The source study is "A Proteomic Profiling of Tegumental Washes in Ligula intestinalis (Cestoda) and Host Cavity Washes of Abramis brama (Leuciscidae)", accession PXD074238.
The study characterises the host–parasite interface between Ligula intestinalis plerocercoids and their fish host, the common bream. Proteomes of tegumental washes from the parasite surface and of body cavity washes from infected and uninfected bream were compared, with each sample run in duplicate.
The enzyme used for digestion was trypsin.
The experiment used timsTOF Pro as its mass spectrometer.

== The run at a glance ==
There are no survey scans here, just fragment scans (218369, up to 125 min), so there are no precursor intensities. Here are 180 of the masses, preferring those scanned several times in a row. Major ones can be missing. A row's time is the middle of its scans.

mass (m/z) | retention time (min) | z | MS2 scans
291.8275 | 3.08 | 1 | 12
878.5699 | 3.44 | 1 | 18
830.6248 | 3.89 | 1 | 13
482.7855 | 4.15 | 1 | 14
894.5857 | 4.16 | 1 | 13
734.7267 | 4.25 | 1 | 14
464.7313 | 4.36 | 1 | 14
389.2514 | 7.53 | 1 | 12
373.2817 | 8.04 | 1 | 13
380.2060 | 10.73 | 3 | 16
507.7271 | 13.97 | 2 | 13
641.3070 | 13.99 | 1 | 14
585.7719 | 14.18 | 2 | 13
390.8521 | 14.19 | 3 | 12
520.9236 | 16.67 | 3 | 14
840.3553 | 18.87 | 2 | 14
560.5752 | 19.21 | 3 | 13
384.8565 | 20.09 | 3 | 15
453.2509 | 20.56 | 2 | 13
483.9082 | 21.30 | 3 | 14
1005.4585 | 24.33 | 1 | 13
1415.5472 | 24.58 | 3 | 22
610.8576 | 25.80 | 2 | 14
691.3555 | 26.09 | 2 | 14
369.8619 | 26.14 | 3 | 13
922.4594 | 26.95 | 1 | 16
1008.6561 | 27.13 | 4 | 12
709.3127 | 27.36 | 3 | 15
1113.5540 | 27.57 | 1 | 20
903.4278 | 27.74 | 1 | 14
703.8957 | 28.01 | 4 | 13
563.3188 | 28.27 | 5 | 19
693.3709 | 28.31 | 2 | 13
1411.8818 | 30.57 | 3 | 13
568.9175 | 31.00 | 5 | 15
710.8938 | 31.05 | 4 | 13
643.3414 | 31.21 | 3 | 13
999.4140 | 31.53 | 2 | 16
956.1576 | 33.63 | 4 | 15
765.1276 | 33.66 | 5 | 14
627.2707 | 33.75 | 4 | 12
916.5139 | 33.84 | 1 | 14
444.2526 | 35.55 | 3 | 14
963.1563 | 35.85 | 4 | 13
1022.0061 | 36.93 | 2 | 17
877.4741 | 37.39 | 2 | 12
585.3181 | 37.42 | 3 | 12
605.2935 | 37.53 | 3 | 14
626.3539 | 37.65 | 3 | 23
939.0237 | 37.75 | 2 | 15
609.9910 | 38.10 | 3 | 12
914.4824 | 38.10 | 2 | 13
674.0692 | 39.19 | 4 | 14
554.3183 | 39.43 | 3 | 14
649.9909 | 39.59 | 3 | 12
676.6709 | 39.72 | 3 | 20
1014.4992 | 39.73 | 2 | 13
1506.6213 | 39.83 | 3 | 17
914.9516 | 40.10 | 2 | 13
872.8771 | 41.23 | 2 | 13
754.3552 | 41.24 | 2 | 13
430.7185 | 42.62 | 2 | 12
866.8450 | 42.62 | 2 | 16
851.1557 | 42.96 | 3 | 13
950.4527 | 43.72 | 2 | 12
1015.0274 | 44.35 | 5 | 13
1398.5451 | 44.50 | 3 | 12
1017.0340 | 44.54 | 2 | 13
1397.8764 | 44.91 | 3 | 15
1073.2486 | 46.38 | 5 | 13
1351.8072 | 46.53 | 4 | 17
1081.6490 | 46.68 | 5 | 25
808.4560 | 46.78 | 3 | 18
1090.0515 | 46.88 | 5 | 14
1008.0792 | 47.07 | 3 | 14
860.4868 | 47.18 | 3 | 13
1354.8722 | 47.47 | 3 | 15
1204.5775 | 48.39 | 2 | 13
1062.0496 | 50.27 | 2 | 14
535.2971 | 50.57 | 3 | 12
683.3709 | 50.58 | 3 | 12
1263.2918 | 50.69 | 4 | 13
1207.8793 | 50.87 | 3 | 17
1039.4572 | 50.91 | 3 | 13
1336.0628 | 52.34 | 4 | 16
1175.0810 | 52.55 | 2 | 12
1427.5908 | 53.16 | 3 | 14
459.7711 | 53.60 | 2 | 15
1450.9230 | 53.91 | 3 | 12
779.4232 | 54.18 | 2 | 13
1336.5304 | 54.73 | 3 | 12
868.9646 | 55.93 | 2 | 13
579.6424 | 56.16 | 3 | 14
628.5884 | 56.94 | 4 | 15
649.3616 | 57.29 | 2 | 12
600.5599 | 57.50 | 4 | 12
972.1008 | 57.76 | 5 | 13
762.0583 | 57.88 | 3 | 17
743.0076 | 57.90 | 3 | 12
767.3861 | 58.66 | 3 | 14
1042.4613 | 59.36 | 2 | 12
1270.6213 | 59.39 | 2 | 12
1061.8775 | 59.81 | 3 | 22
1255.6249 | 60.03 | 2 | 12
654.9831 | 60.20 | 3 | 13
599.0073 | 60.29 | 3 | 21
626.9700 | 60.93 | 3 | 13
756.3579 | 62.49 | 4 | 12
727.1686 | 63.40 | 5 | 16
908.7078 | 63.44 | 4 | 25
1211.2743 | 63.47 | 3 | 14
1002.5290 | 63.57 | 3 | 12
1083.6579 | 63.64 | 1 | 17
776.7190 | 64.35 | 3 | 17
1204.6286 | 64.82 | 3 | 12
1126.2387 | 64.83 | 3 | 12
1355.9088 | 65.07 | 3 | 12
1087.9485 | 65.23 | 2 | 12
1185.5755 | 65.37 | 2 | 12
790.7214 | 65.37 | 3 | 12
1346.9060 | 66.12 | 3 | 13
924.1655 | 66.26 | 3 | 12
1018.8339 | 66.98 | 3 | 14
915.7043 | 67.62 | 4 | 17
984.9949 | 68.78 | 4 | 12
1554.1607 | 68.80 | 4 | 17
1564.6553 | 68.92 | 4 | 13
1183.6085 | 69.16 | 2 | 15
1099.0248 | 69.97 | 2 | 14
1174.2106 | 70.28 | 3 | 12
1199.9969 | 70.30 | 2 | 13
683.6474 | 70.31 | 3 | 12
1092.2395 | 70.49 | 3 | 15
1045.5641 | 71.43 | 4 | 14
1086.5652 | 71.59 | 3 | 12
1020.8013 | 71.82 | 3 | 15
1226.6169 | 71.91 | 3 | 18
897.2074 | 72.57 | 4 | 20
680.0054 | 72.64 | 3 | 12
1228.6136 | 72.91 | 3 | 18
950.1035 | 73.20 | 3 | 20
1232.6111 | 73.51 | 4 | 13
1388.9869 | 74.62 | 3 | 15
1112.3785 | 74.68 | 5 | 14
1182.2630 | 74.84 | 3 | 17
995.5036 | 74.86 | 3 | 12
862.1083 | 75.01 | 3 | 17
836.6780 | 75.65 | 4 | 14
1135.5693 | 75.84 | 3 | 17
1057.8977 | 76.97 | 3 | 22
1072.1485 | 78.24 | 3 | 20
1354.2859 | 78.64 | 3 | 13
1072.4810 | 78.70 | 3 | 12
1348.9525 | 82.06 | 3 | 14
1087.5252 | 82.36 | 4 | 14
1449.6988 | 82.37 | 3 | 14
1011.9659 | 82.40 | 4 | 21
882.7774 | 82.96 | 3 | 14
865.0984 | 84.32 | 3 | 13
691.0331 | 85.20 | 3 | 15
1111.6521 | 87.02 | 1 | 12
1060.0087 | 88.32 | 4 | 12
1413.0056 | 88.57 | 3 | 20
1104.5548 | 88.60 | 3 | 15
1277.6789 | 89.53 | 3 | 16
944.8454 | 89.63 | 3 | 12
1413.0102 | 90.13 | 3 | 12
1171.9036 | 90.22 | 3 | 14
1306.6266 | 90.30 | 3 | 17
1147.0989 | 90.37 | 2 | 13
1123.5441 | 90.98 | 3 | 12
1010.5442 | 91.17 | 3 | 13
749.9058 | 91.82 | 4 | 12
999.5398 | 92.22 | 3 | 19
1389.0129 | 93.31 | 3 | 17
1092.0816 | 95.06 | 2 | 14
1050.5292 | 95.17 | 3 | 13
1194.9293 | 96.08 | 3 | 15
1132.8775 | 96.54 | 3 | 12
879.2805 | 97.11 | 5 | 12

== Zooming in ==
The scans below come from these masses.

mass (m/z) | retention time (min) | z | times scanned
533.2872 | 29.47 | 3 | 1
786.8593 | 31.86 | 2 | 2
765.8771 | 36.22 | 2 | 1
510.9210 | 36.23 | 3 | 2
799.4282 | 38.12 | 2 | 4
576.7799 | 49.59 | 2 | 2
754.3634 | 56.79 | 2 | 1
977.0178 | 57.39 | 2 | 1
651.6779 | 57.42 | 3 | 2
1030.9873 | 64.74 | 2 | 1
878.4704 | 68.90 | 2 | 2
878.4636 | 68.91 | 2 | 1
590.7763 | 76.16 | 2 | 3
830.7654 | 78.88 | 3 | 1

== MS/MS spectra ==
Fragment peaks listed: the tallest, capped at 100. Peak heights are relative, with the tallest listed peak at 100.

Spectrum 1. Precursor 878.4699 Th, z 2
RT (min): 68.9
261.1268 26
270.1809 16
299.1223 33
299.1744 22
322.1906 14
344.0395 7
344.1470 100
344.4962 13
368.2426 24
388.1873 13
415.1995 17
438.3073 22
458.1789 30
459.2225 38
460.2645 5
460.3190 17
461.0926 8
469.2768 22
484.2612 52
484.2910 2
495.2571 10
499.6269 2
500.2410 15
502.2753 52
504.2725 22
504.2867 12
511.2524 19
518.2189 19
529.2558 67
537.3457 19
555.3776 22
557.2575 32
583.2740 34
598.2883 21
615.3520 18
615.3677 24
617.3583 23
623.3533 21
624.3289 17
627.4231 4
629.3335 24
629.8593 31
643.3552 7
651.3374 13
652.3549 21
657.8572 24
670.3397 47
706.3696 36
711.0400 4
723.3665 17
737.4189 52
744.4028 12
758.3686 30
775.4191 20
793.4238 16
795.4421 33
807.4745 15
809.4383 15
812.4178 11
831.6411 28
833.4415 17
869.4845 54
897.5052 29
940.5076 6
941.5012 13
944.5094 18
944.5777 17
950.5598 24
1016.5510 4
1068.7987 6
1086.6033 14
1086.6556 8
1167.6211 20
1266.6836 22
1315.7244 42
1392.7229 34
Sequences that fit:
* DDLVGGLAALSELHAFK - 99%
Explained peaks: 344.15: b3, 502.28: y4, 670.34: b7, 557.26: b6, 615.37: y5, 944.51: y8, 723.37: b8-H2O, 500.24: b5, 1086.60: y10, 744.40: y6, 812.42: b9

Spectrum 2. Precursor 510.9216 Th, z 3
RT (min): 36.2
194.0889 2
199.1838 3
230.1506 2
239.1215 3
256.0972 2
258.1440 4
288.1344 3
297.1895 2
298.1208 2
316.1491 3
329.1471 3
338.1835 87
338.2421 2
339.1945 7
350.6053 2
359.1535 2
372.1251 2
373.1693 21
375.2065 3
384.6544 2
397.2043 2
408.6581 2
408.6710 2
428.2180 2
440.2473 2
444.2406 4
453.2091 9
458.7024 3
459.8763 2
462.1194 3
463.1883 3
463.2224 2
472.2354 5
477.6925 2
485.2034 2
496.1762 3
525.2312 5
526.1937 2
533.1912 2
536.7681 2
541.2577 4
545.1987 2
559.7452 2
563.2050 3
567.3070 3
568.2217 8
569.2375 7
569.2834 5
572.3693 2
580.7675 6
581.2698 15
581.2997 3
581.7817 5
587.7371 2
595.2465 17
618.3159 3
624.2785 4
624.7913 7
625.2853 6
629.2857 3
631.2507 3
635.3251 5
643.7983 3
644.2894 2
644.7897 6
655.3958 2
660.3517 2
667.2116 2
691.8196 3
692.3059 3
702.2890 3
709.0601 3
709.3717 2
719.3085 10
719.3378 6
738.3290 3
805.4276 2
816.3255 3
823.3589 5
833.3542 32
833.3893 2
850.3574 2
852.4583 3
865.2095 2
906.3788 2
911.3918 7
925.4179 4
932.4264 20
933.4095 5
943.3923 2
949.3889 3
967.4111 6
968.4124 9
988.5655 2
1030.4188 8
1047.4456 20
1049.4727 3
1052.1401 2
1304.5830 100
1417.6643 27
Sequences that fit:
* LLGSIDVNHDEYR - 98%
Explained peaks: 1304.58: y11, 338.18: y2, 833.35: y6, 1417.66: y12, 373.17: int(GSID), 1047.45: y8, 932.43: y7, 719.31: y5, 1030.42: y8-NH3, 580.77: y9 2+, 624.28: y10 2+, 258.14: int(LGS), 316.15: int(SID), 816.33: y6-NH3, 702.29: y5-NH3, 329.15: int(DVN), 496.18: int(NHDE), 408.67: y6-NH3 2+, 545.20: int(HDEY), 644.29: y11-NH3 2+

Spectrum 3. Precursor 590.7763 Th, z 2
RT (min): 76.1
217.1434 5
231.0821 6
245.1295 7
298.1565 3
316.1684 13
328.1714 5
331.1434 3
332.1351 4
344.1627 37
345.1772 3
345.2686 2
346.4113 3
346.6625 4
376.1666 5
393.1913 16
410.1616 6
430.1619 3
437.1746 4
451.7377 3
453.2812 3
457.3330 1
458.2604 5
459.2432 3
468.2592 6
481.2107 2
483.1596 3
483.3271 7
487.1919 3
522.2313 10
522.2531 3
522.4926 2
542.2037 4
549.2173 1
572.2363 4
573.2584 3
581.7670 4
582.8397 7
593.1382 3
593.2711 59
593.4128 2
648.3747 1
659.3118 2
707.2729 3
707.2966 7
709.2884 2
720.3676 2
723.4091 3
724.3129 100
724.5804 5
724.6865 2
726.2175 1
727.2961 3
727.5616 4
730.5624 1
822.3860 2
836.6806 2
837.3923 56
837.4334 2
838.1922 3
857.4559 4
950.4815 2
Sequences that fit:
* (fo)-MALLMAEMSR - 85%
Explained peaks: 724.31: y6, 593.27: y5, 837.39: y7, 344.16: b3, 393.19: y3, 316.17: a3, 522.23: y4, 245.13: int(LM), 707.30: y6-NH3, 231.08: b2, 376.17: y3-NH3, 581.77: precursor-H2O 2+, 950.48: y8

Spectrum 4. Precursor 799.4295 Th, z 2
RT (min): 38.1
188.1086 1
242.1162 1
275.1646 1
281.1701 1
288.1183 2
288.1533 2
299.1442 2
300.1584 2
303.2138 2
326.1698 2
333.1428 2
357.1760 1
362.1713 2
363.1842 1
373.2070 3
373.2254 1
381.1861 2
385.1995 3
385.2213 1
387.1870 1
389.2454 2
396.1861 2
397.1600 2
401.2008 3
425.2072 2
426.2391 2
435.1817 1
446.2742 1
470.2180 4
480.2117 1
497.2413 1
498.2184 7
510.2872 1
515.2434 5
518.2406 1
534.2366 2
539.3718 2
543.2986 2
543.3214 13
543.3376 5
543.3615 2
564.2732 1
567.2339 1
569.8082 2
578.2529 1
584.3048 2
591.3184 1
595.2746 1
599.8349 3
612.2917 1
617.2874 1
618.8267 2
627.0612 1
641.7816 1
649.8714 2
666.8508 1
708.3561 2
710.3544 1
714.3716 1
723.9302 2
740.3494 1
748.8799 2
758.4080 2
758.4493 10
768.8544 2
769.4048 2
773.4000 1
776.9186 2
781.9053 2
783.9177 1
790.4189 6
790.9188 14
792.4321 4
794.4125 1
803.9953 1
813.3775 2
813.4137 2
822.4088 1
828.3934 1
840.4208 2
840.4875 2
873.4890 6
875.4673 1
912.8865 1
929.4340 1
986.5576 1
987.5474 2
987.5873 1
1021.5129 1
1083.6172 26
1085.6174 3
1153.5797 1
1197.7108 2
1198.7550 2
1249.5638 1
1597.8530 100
Sequences that fit:
* LGETNPIDSKPGTIR - 99%
Explained peaks: 1597.85: precursor, 1083.62: y10, 790.92: precursor-NH3 2+, 543.32: y5, 758.45: y7, 498.22: b5-NH3, 873.49: y8, 790.42: precursor-H2O 2+, 515.24: b5, 401.20: b4, 373.21: a4, 708.36: b7-NH3, 300.16: b3, 326.17: int(PID), 584.30: a6, 288.12: int(GET), 389.25: y3, 840.42: b8, 446.27: y4, 986.56: y9, 714.37: y13 2+, 595.27: b6-NH3, 822.41: b8-H2O, 497.24: b5-H2O, 612.29: b6

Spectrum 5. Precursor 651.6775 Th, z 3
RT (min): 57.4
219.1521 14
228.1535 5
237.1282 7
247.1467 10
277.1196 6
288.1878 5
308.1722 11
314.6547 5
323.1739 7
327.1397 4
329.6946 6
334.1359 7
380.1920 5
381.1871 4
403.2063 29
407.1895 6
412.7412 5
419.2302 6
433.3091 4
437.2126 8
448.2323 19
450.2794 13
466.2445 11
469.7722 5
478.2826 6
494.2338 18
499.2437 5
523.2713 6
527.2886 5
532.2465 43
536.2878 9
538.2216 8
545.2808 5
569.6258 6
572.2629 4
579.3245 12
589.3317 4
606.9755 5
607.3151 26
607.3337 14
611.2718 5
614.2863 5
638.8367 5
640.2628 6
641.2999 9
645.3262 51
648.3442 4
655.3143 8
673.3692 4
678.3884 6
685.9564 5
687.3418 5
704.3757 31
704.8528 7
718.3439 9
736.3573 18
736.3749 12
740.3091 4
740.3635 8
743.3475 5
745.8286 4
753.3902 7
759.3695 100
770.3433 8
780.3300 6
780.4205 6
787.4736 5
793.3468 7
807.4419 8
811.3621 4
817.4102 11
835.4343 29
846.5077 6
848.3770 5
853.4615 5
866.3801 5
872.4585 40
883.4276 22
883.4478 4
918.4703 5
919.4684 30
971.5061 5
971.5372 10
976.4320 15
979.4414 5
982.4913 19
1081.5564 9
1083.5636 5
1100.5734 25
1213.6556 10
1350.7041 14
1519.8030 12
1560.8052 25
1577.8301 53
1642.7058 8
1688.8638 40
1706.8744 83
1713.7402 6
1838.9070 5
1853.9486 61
Sequences that fit:
* VFEGLGHLEVLNLENNR - 99%
Explained peaks: 759.37: y6, 1706.87: y15, 1853.95: y16, 1577.83: y14, 645.33: y5, 532.25: y4, 1688.86: y15-H2O, 872.46: y7, 704.38: y12 2+, 835.43: b8-H2O, 403.21: y3, 1100.57: y9, 1560.81: y14-NH3, 982.49: b9, 607.33: y10 2+, 1350.70: y11, 219.15: a2, 308.17: int(LGH), 247.15: b2, 971.54: y8, 1213.66: y10, 1081.56: b10, 740.36: b7, 437.21: int(GHLE), 323.17: y5 2+, 277.12: int(FE), 780.42: y14-H2O 2+, 1083.56: y9-NH3, 380.19: y6 2+, 314.65: y5-NH3 2+, 918.47: y16-H2O 2+, 853.46: b8

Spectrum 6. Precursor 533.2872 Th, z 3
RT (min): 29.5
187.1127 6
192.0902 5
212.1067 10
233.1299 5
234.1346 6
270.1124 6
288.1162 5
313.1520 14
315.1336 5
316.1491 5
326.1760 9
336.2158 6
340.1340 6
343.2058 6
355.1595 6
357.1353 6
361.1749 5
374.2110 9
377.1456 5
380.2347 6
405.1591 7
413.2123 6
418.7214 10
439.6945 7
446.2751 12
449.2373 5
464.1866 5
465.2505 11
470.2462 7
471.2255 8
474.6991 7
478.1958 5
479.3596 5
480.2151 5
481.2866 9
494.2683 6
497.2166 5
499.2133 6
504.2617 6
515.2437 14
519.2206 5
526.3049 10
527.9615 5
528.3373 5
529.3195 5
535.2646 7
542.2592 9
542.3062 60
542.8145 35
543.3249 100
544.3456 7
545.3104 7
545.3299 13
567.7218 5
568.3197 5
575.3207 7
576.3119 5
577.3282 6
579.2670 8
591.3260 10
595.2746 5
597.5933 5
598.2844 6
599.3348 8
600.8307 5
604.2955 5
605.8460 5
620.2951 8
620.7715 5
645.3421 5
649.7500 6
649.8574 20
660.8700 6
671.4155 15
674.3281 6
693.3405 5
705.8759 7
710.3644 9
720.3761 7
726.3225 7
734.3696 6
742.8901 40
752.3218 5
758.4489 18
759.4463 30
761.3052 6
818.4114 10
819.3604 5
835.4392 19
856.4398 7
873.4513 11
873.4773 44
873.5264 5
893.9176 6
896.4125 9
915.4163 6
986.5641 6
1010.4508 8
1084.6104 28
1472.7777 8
Same neutral mass as scan 4, at another charge, but 9 min earlier. The peaks in common include that scan's b5, y4, y5, y7, y8 and y9.
Sequences that fit:
* LGETNPIDSKPGTIR - 99%
Explained peaks: 543.32: y5, 542.31: y10 2+, 873.48: y8, 742.89: y14 2+, 649.86: y12 2+, 758.45: y7, 671.42: y6, 515.24: b5, 313.15: int(TNP), 446.28: y4, 526.30: y5-NH3, 599.33: y11 2+, 856.44: y8-NH3, 705.88: y13-NH3 2+, 336.22: y6 2+, 986.56: y9, 734.37: y14-NH3 2+, 595.27: b6-NH3, 316.15: int(IDS)

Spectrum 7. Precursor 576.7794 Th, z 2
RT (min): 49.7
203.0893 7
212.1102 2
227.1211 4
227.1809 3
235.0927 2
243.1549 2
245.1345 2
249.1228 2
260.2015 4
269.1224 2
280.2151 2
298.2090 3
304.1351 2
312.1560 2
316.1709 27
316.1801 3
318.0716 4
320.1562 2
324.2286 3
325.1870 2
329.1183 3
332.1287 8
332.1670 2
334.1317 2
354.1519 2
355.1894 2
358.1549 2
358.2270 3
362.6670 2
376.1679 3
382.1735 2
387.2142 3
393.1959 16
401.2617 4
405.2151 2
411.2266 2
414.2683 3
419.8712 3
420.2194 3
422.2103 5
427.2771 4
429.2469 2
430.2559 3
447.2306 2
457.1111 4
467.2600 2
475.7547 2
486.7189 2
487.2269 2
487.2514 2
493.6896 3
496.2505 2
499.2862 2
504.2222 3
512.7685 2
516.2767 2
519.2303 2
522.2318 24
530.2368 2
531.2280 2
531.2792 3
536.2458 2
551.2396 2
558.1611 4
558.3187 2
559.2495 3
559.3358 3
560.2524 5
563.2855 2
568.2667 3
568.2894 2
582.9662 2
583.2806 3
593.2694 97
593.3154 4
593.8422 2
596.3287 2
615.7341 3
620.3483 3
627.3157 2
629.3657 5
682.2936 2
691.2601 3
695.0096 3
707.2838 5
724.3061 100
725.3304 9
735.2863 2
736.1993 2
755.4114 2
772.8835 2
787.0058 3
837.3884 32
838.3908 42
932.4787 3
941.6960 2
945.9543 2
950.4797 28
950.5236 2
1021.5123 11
Against scan 3, the neutral mass is about 27.99 Da lighter. The peaks in common include that scan's y3, y4, y5, y6, y7 and y8. Moved by the same mass: scan 3's b3 to 316.17.
Sequences that fit:
* MALLMAEMSR - 99%
Explained peaks: 724.31: y6, 593.27: y5, 837.39: y7, 950.48: y8, 316.17: b3, 522.23: y4, 393.20: y3, 1021.51: y9, 332.13: int(MAE), 707.28: y6-NH3, 932.48: y8-H2O, 504.22: y4-H2O, 376.17: y3-NH3, 568.27: precursor-NH3 2+, 298.21: int(ALL), 354.15: y6-NH3 2+, 429.25: b4

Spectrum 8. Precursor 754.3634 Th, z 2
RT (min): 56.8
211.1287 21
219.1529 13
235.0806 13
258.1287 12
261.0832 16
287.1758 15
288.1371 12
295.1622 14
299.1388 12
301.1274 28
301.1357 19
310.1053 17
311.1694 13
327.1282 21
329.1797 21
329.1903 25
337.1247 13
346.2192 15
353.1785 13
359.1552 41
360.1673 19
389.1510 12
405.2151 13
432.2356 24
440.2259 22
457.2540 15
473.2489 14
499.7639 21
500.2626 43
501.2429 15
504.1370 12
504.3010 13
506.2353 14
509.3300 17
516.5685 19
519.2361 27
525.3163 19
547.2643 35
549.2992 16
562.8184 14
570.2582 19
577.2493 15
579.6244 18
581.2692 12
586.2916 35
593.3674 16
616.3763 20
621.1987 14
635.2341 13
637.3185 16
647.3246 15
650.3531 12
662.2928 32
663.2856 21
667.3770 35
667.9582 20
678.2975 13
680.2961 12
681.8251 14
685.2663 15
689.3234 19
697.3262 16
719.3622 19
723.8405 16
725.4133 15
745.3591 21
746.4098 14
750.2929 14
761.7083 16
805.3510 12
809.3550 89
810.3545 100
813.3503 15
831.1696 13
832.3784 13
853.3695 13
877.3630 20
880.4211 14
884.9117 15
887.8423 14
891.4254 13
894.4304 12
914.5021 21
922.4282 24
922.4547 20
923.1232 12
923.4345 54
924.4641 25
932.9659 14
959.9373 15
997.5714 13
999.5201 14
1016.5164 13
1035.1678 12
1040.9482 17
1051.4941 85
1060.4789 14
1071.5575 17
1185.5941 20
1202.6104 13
Sequences that fit:
* LNTQEIFDDWAR - 90%
Explained peaks: 809.36: y6, 1051.49: y8, 547.26: y4, 586.29: b5, 662.29: y5, 432.24: y3, 329.18: b3, 745.36: precursor-H2O 2+, 922.45: y7, 311.17: b3-H2O, 581.27: y9-H2O 2+

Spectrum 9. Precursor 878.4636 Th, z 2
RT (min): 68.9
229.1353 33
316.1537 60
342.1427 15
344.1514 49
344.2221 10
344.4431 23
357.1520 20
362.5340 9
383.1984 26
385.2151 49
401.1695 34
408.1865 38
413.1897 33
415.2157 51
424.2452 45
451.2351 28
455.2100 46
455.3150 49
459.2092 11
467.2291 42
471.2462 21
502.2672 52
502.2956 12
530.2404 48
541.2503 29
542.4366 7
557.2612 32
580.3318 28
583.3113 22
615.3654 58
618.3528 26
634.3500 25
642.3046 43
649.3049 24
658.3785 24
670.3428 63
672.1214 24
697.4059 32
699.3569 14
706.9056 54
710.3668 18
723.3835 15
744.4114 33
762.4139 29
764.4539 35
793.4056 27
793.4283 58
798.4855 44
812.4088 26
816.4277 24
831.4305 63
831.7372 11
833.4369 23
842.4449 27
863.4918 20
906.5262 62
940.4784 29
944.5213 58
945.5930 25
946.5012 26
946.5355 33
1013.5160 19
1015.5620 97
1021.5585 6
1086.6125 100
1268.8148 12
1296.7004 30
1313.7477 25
The same precursor as scan 1 and at about the same time. The peaks in common include scan 1's b3, b6, b7, b9, y5, y6, y8 and y10.
Sequences that fit:
* DDLVGGLAALSELHAFK - 99%
Explained peaks: 1086.61: y10, 1015.56: y9, 831.43: y7, 670.34: b7, 316.15: a3, 615.37: y5, 944.52: y8, 706.91: y14 2+, 344.15: b3, 467.23: int(SELH), 744.41: y6, 557.26: b6, 1296.70: y13-NH3, 451.24: int(ELHA), 812.41: b9, 1313.75: y13, 723.38: b8-H2O

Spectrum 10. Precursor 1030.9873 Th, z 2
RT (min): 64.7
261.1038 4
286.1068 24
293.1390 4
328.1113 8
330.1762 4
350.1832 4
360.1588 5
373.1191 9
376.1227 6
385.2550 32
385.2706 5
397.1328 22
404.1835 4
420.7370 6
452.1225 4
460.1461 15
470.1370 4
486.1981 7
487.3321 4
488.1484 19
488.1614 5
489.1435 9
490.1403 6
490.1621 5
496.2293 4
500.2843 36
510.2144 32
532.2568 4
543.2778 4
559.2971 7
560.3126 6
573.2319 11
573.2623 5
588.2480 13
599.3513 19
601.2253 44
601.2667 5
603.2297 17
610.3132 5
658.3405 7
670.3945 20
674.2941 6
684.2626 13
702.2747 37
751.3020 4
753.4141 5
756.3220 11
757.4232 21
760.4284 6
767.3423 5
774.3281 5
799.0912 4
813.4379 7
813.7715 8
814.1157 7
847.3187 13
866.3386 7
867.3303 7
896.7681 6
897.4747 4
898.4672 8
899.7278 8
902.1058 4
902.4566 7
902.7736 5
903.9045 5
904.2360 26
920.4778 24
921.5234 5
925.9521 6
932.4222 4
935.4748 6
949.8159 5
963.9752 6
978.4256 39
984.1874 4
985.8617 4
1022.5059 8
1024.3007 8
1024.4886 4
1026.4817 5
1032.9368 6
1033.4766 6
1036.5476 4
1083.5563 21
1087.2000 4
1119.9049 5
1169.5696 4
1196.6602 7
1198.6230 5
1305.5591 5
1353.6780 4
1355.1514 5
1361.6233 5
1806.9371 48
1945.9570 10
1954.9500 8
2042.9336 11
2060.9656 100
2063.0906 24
Sequences that fit:
* DPDC(cam)LTYLYYSAVDPIR - 99%
Explained peaks: 2060.97: precursor, 601.23: b5, 978.43: b8, 702.27: b6, 500.28: y4, 385.26: y3, 920.48: y8, 1083.56: y9, 757.42: y7, 670.39: y6, 488.15: b4, 599.35: y5, 847.32: b7-H2O, 684.26: b6-H2O, 573.23: a5, 1945.96: y16, 373.12: int(PDC(cam)), 328.11: b3, 902.46: y8-H2O, 470.14: b4-H2O

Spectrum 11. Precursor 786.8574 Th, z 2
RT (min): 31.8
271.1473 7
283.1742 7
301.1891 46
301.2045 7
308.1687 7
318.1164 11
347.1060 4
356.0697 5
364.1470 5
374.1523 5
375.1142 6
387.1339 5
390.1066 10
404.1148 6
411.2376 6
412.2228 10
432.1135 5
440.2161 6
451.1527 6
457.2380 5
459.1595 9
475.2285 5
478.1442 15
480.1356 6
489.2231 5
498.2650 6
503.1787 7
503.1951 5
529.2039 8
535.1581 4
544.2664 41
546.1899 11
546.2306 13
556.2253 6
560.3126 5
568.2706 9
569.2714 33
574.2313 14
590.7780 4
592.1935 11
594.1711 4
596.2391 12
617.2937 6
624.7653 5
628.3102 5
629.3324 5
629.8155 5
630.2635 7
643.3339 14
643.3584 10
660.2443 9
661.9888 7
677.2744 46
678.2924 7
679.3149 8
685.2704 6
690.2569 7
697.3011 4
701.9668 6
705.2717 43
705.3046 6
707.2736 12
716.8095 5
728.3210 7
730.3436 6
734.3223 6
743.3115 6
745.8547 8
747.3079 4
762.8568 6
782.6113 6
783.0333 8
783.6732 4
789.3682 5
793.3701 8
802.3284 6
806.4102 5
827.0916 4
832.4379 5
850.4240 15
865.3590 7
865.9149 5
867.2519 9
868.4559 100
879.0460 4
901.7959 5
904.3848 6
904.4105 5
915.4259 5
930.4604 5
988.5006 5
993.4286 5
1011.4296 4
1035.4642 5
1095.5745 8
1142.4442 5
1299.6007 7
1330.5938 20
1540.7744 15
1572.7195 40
Sequences that fit:
* MADC(cam)GGLPQVDQPGK - 99%
Explained peaks: 868.46: y8, 301.19: y3, 677.27: a7, 705.27: b7, 544.27: y5, 1572.72: precursor, 478.14: b4, 643.33: y6, 318.12: b3, 592.19: b6, 390.11: int(DC(cam)GG), 412.22: y4-NH3, 568.27: int(PQVDQ), 1095.57: y11, 411.24: y4-H2O, 802.33: b8, 440.22: int(PQVD), 628.31: y12 2+, 347.11: int(ADC(cam)), 535.16: b5, 1011.43: b10-H2O

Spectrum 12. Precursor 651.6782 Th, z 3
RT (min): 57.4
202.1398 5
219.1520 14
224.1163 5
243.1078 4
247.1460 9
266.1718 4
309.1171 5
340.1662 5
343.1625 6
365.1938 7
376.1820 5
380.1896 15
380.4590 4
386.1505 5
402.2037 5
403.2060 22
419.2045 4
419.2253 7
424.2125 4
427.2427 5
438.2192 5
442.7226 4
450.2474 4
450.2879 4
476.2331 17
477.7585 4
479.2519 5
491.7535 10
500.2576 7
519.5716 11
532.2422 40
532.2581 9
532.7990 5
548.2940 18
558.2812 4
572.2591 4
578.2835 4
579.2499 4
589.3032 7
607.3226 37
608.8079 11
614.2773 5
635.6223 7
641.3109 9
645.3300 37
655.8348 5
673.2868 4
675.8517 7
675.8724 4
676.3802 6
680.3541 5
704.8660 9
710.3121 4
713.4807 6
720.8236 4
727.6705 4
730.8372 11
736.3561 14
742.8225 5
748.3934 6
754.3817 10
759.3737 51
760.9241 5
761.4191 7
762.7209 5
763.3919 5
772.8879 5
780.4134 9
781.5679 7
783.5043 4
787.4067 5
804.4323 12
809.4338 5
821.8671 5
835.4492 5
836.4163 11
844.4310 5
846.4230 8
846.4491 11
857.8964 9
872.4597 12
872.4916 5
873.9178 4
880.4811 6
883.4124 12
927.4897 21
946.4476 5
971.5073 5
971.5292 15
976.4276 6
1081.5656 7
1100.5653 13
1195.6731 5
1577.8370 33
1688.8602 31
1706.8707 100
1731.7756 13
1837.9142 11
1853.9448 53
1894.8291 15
The same precursor as scan 5 and at about the same time. The peaks in common include that scan's y6 2+, y7, y8, y9, y10 2+, y14, y15 and y16.
Sequences that fit:
* VFEGLGHLEVLNLENNR - 99%
Explained peaks: 1706.87: y15, 1853.94: y16, 759.37: y6, 532.24: y4, 645.33: y5, 607.32: y10 2+, 1577.84: y14, 1688.86: y15-H2O, 403.21: y3, 927.49: y16 2+, 971.53: y8, 380.19: y6 2+, 219.15: a2, 1100.57: y9, 872.46: y7, 491.75: b9 2+, 780.41: y14-H2O 2+, 247.15: b2, 761.42: y13 2+ M+1, 1081.57: b10, 675.85: y11 2+, 365.19: int(GLGH), 760.92: y13 2+, 835.45: b8-H2O, 376.18: b3, 477.76: y8-NH3 2+

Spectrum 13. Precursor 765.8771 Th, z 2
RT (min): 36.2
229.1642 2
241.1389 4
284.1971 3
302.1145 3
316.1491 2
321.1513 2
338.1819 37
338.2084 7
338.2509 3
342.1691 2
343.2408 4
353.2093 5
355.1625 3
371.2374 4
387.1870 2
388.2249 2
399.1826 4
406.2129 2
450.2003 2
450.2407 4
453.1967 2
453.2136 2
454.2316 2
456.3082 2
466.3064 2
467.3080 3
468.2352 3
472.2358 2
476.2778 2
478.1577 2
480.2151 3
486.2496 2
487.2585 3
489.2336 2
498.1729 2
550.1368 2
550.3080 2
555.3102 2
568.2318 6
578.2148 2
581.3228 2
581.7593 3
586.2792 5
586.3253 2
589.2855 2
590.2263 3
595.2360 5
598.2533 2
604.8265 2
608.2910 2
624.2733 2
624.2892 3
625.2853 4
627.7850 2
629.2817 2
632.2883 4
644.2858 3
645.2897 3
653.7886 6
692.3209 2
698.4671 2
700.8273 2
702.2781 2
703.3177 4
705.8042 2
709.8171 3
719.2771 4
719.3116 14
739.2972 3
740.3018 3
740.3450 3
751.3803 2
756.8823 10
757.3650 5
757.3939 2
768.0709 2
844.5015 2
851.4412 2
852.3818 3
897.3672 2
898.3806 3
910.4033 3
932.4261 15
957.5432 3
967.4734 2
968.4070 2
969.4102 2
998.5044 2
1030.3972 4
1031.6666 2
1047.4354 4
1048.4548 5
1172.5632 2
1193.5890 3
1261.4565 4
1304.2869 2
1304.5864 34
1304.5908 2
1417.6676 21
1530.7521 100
Same neutral mass as scan 2, in a different charge state and at about the same time. Shared peaks include that scan's y2, y5, y7, y8, y10 2+, y11 and y12.
Sequences that fit:
* LLGSIDVNHDEYR - 98%
Explained peaks: 1530.75: precursor, 338.18: y2, 1304.59: y11, 1417.67: y12, 932.43: y7, 719.31: y5, 756.88: precursor-H2O 2+, 757.37: precursor-NH3 2+, 1047.44: y8, 284.20: b3, 1193.59: b11, 624.29: y10 2+, 644.29: y11-NH3 2+, 316.15: int(SID), 321.15: y2-NH3, 700.83: y12-NH3 2+, 702.28: y5-NH3, 581.32: b6-H2O, 466.31: b5-H2O, 450.20: y3-NH3

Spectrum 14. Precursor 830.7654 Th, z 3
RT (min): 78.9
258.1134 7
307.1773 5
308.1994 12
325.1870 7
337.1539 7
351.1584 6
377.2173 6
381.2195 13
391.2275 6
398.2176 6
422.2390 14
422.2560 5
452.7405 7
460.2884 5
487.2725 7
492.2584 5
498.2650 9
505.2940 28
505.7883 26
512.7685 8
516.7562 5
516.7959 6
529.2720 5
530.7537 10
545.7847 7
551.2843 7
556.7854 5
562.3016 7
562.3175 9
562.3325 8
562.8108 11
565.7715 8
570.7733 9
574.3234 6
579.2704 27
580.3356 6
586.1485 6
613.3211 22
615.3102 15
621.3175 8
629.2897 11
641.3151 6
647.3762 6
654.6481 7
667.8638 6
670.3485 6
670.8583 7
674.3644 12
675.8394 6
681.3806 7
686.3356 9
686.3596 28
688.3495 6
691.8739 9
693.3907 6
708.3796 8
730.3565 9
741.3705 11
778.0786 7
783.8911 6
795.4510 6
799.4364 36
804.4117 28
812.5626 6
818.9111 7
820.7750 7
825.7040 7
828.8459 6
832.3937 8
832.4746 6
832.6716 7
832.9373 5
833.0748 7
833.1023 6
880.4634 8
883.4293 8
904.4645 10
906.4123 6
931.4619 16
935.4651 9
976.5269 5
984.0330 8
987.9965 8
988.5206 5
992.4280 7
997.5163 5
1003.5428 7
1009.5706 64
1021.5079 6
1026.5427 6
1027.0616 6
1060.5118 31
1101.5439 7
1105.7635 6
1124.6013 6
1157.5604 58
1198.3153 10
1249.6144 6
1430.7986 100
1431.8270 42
Sequences that fit:
* LYHFLEQEPPLNPLLASFFSK - 99%
Explained peaks: 1430.80: y13, 1009.57: y9, 1157.56: b9, 799.44: y7, 1060.51: b8, 686.36: y6, 505.29: y9 2+, 931.46: b7, 615.31: y5, 422.24: int(PPLN), 381.22: y3, 674.36: b5, 741.37: b12 2+, 530.75: b8 2+, 562.32: y10 2+, 570.77: b9-NH3 2+, 325.19: int(PLN), 398.22: int(HFL), 675.84: b11-NH3 2+

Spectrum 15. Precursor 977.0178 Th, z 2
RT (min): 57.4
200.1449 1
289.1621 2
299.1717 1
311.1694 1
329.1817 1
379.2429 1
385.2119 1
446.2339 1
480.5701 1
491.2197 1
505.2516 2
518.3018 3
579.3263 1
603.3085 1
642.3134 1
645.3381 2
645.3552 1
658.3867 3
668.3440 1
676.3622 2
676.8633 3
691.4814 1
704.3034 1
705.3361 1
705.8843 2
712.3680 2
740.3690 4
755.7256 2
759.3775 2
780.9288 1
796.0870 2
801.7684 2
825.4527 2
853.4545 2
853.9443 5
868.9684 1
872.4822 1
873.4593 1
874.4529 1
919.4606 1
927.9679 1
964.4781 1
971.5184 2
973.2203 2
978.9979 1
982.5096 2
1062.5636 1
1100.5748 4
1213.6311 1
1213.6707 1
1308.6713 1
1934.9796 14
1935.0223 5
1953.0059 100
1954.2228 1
The same neutral mass as scan 12, in a different charge state and at about the same time. Recurring here: that scan's y5, y6, y8 and y9.
Sequences that fit:
* VFEGLGHLEVLNLENNR - 90%
Explained peaks: 853.94: y15 2+, 740.37: b7, 1100.57: y9, 971.52: y8, 853.45: b8, 759.38: y6, 645.34: y5, 982.51: b9, 289.16: y2, 1308.67: b12, 1213.67: y10, 603.31: b6, 964.48: b9-H2O

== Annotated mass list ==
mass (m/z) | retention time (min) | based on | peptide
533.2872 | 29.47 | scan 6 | LGETNPIDSKPGTIR
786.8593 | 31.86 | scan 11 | MADC(cam)GGLPQVDQPGK
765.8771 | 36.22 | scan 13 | LLGSIDVNHDEYR
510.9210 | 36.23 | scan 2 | LLGSIDVNHDEYR
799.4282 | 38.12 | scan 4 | LGETNPIDSKPGTIR
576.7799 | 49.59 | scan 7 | MALLMAEMSR
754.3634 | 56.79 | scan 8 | LNTQEIFDDWAR
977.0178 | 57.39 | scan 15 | VFEGLGHLEVLNLENNR
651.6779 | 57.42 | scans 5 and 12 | VFEGLGHLEVLNLENNR
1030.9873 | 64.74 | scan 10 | DPDC(cam)LTYLYYSAVDPIR
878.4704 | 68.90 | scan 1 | DDLVGGLAALSELHAFK
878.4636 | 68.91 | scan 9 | DDLVGGLAALSELHAFK
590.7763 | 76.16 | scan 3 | (fo)-MALLMAEMSR
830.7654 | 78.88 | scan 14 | LYHFLEQEPPLNPLLASFFSK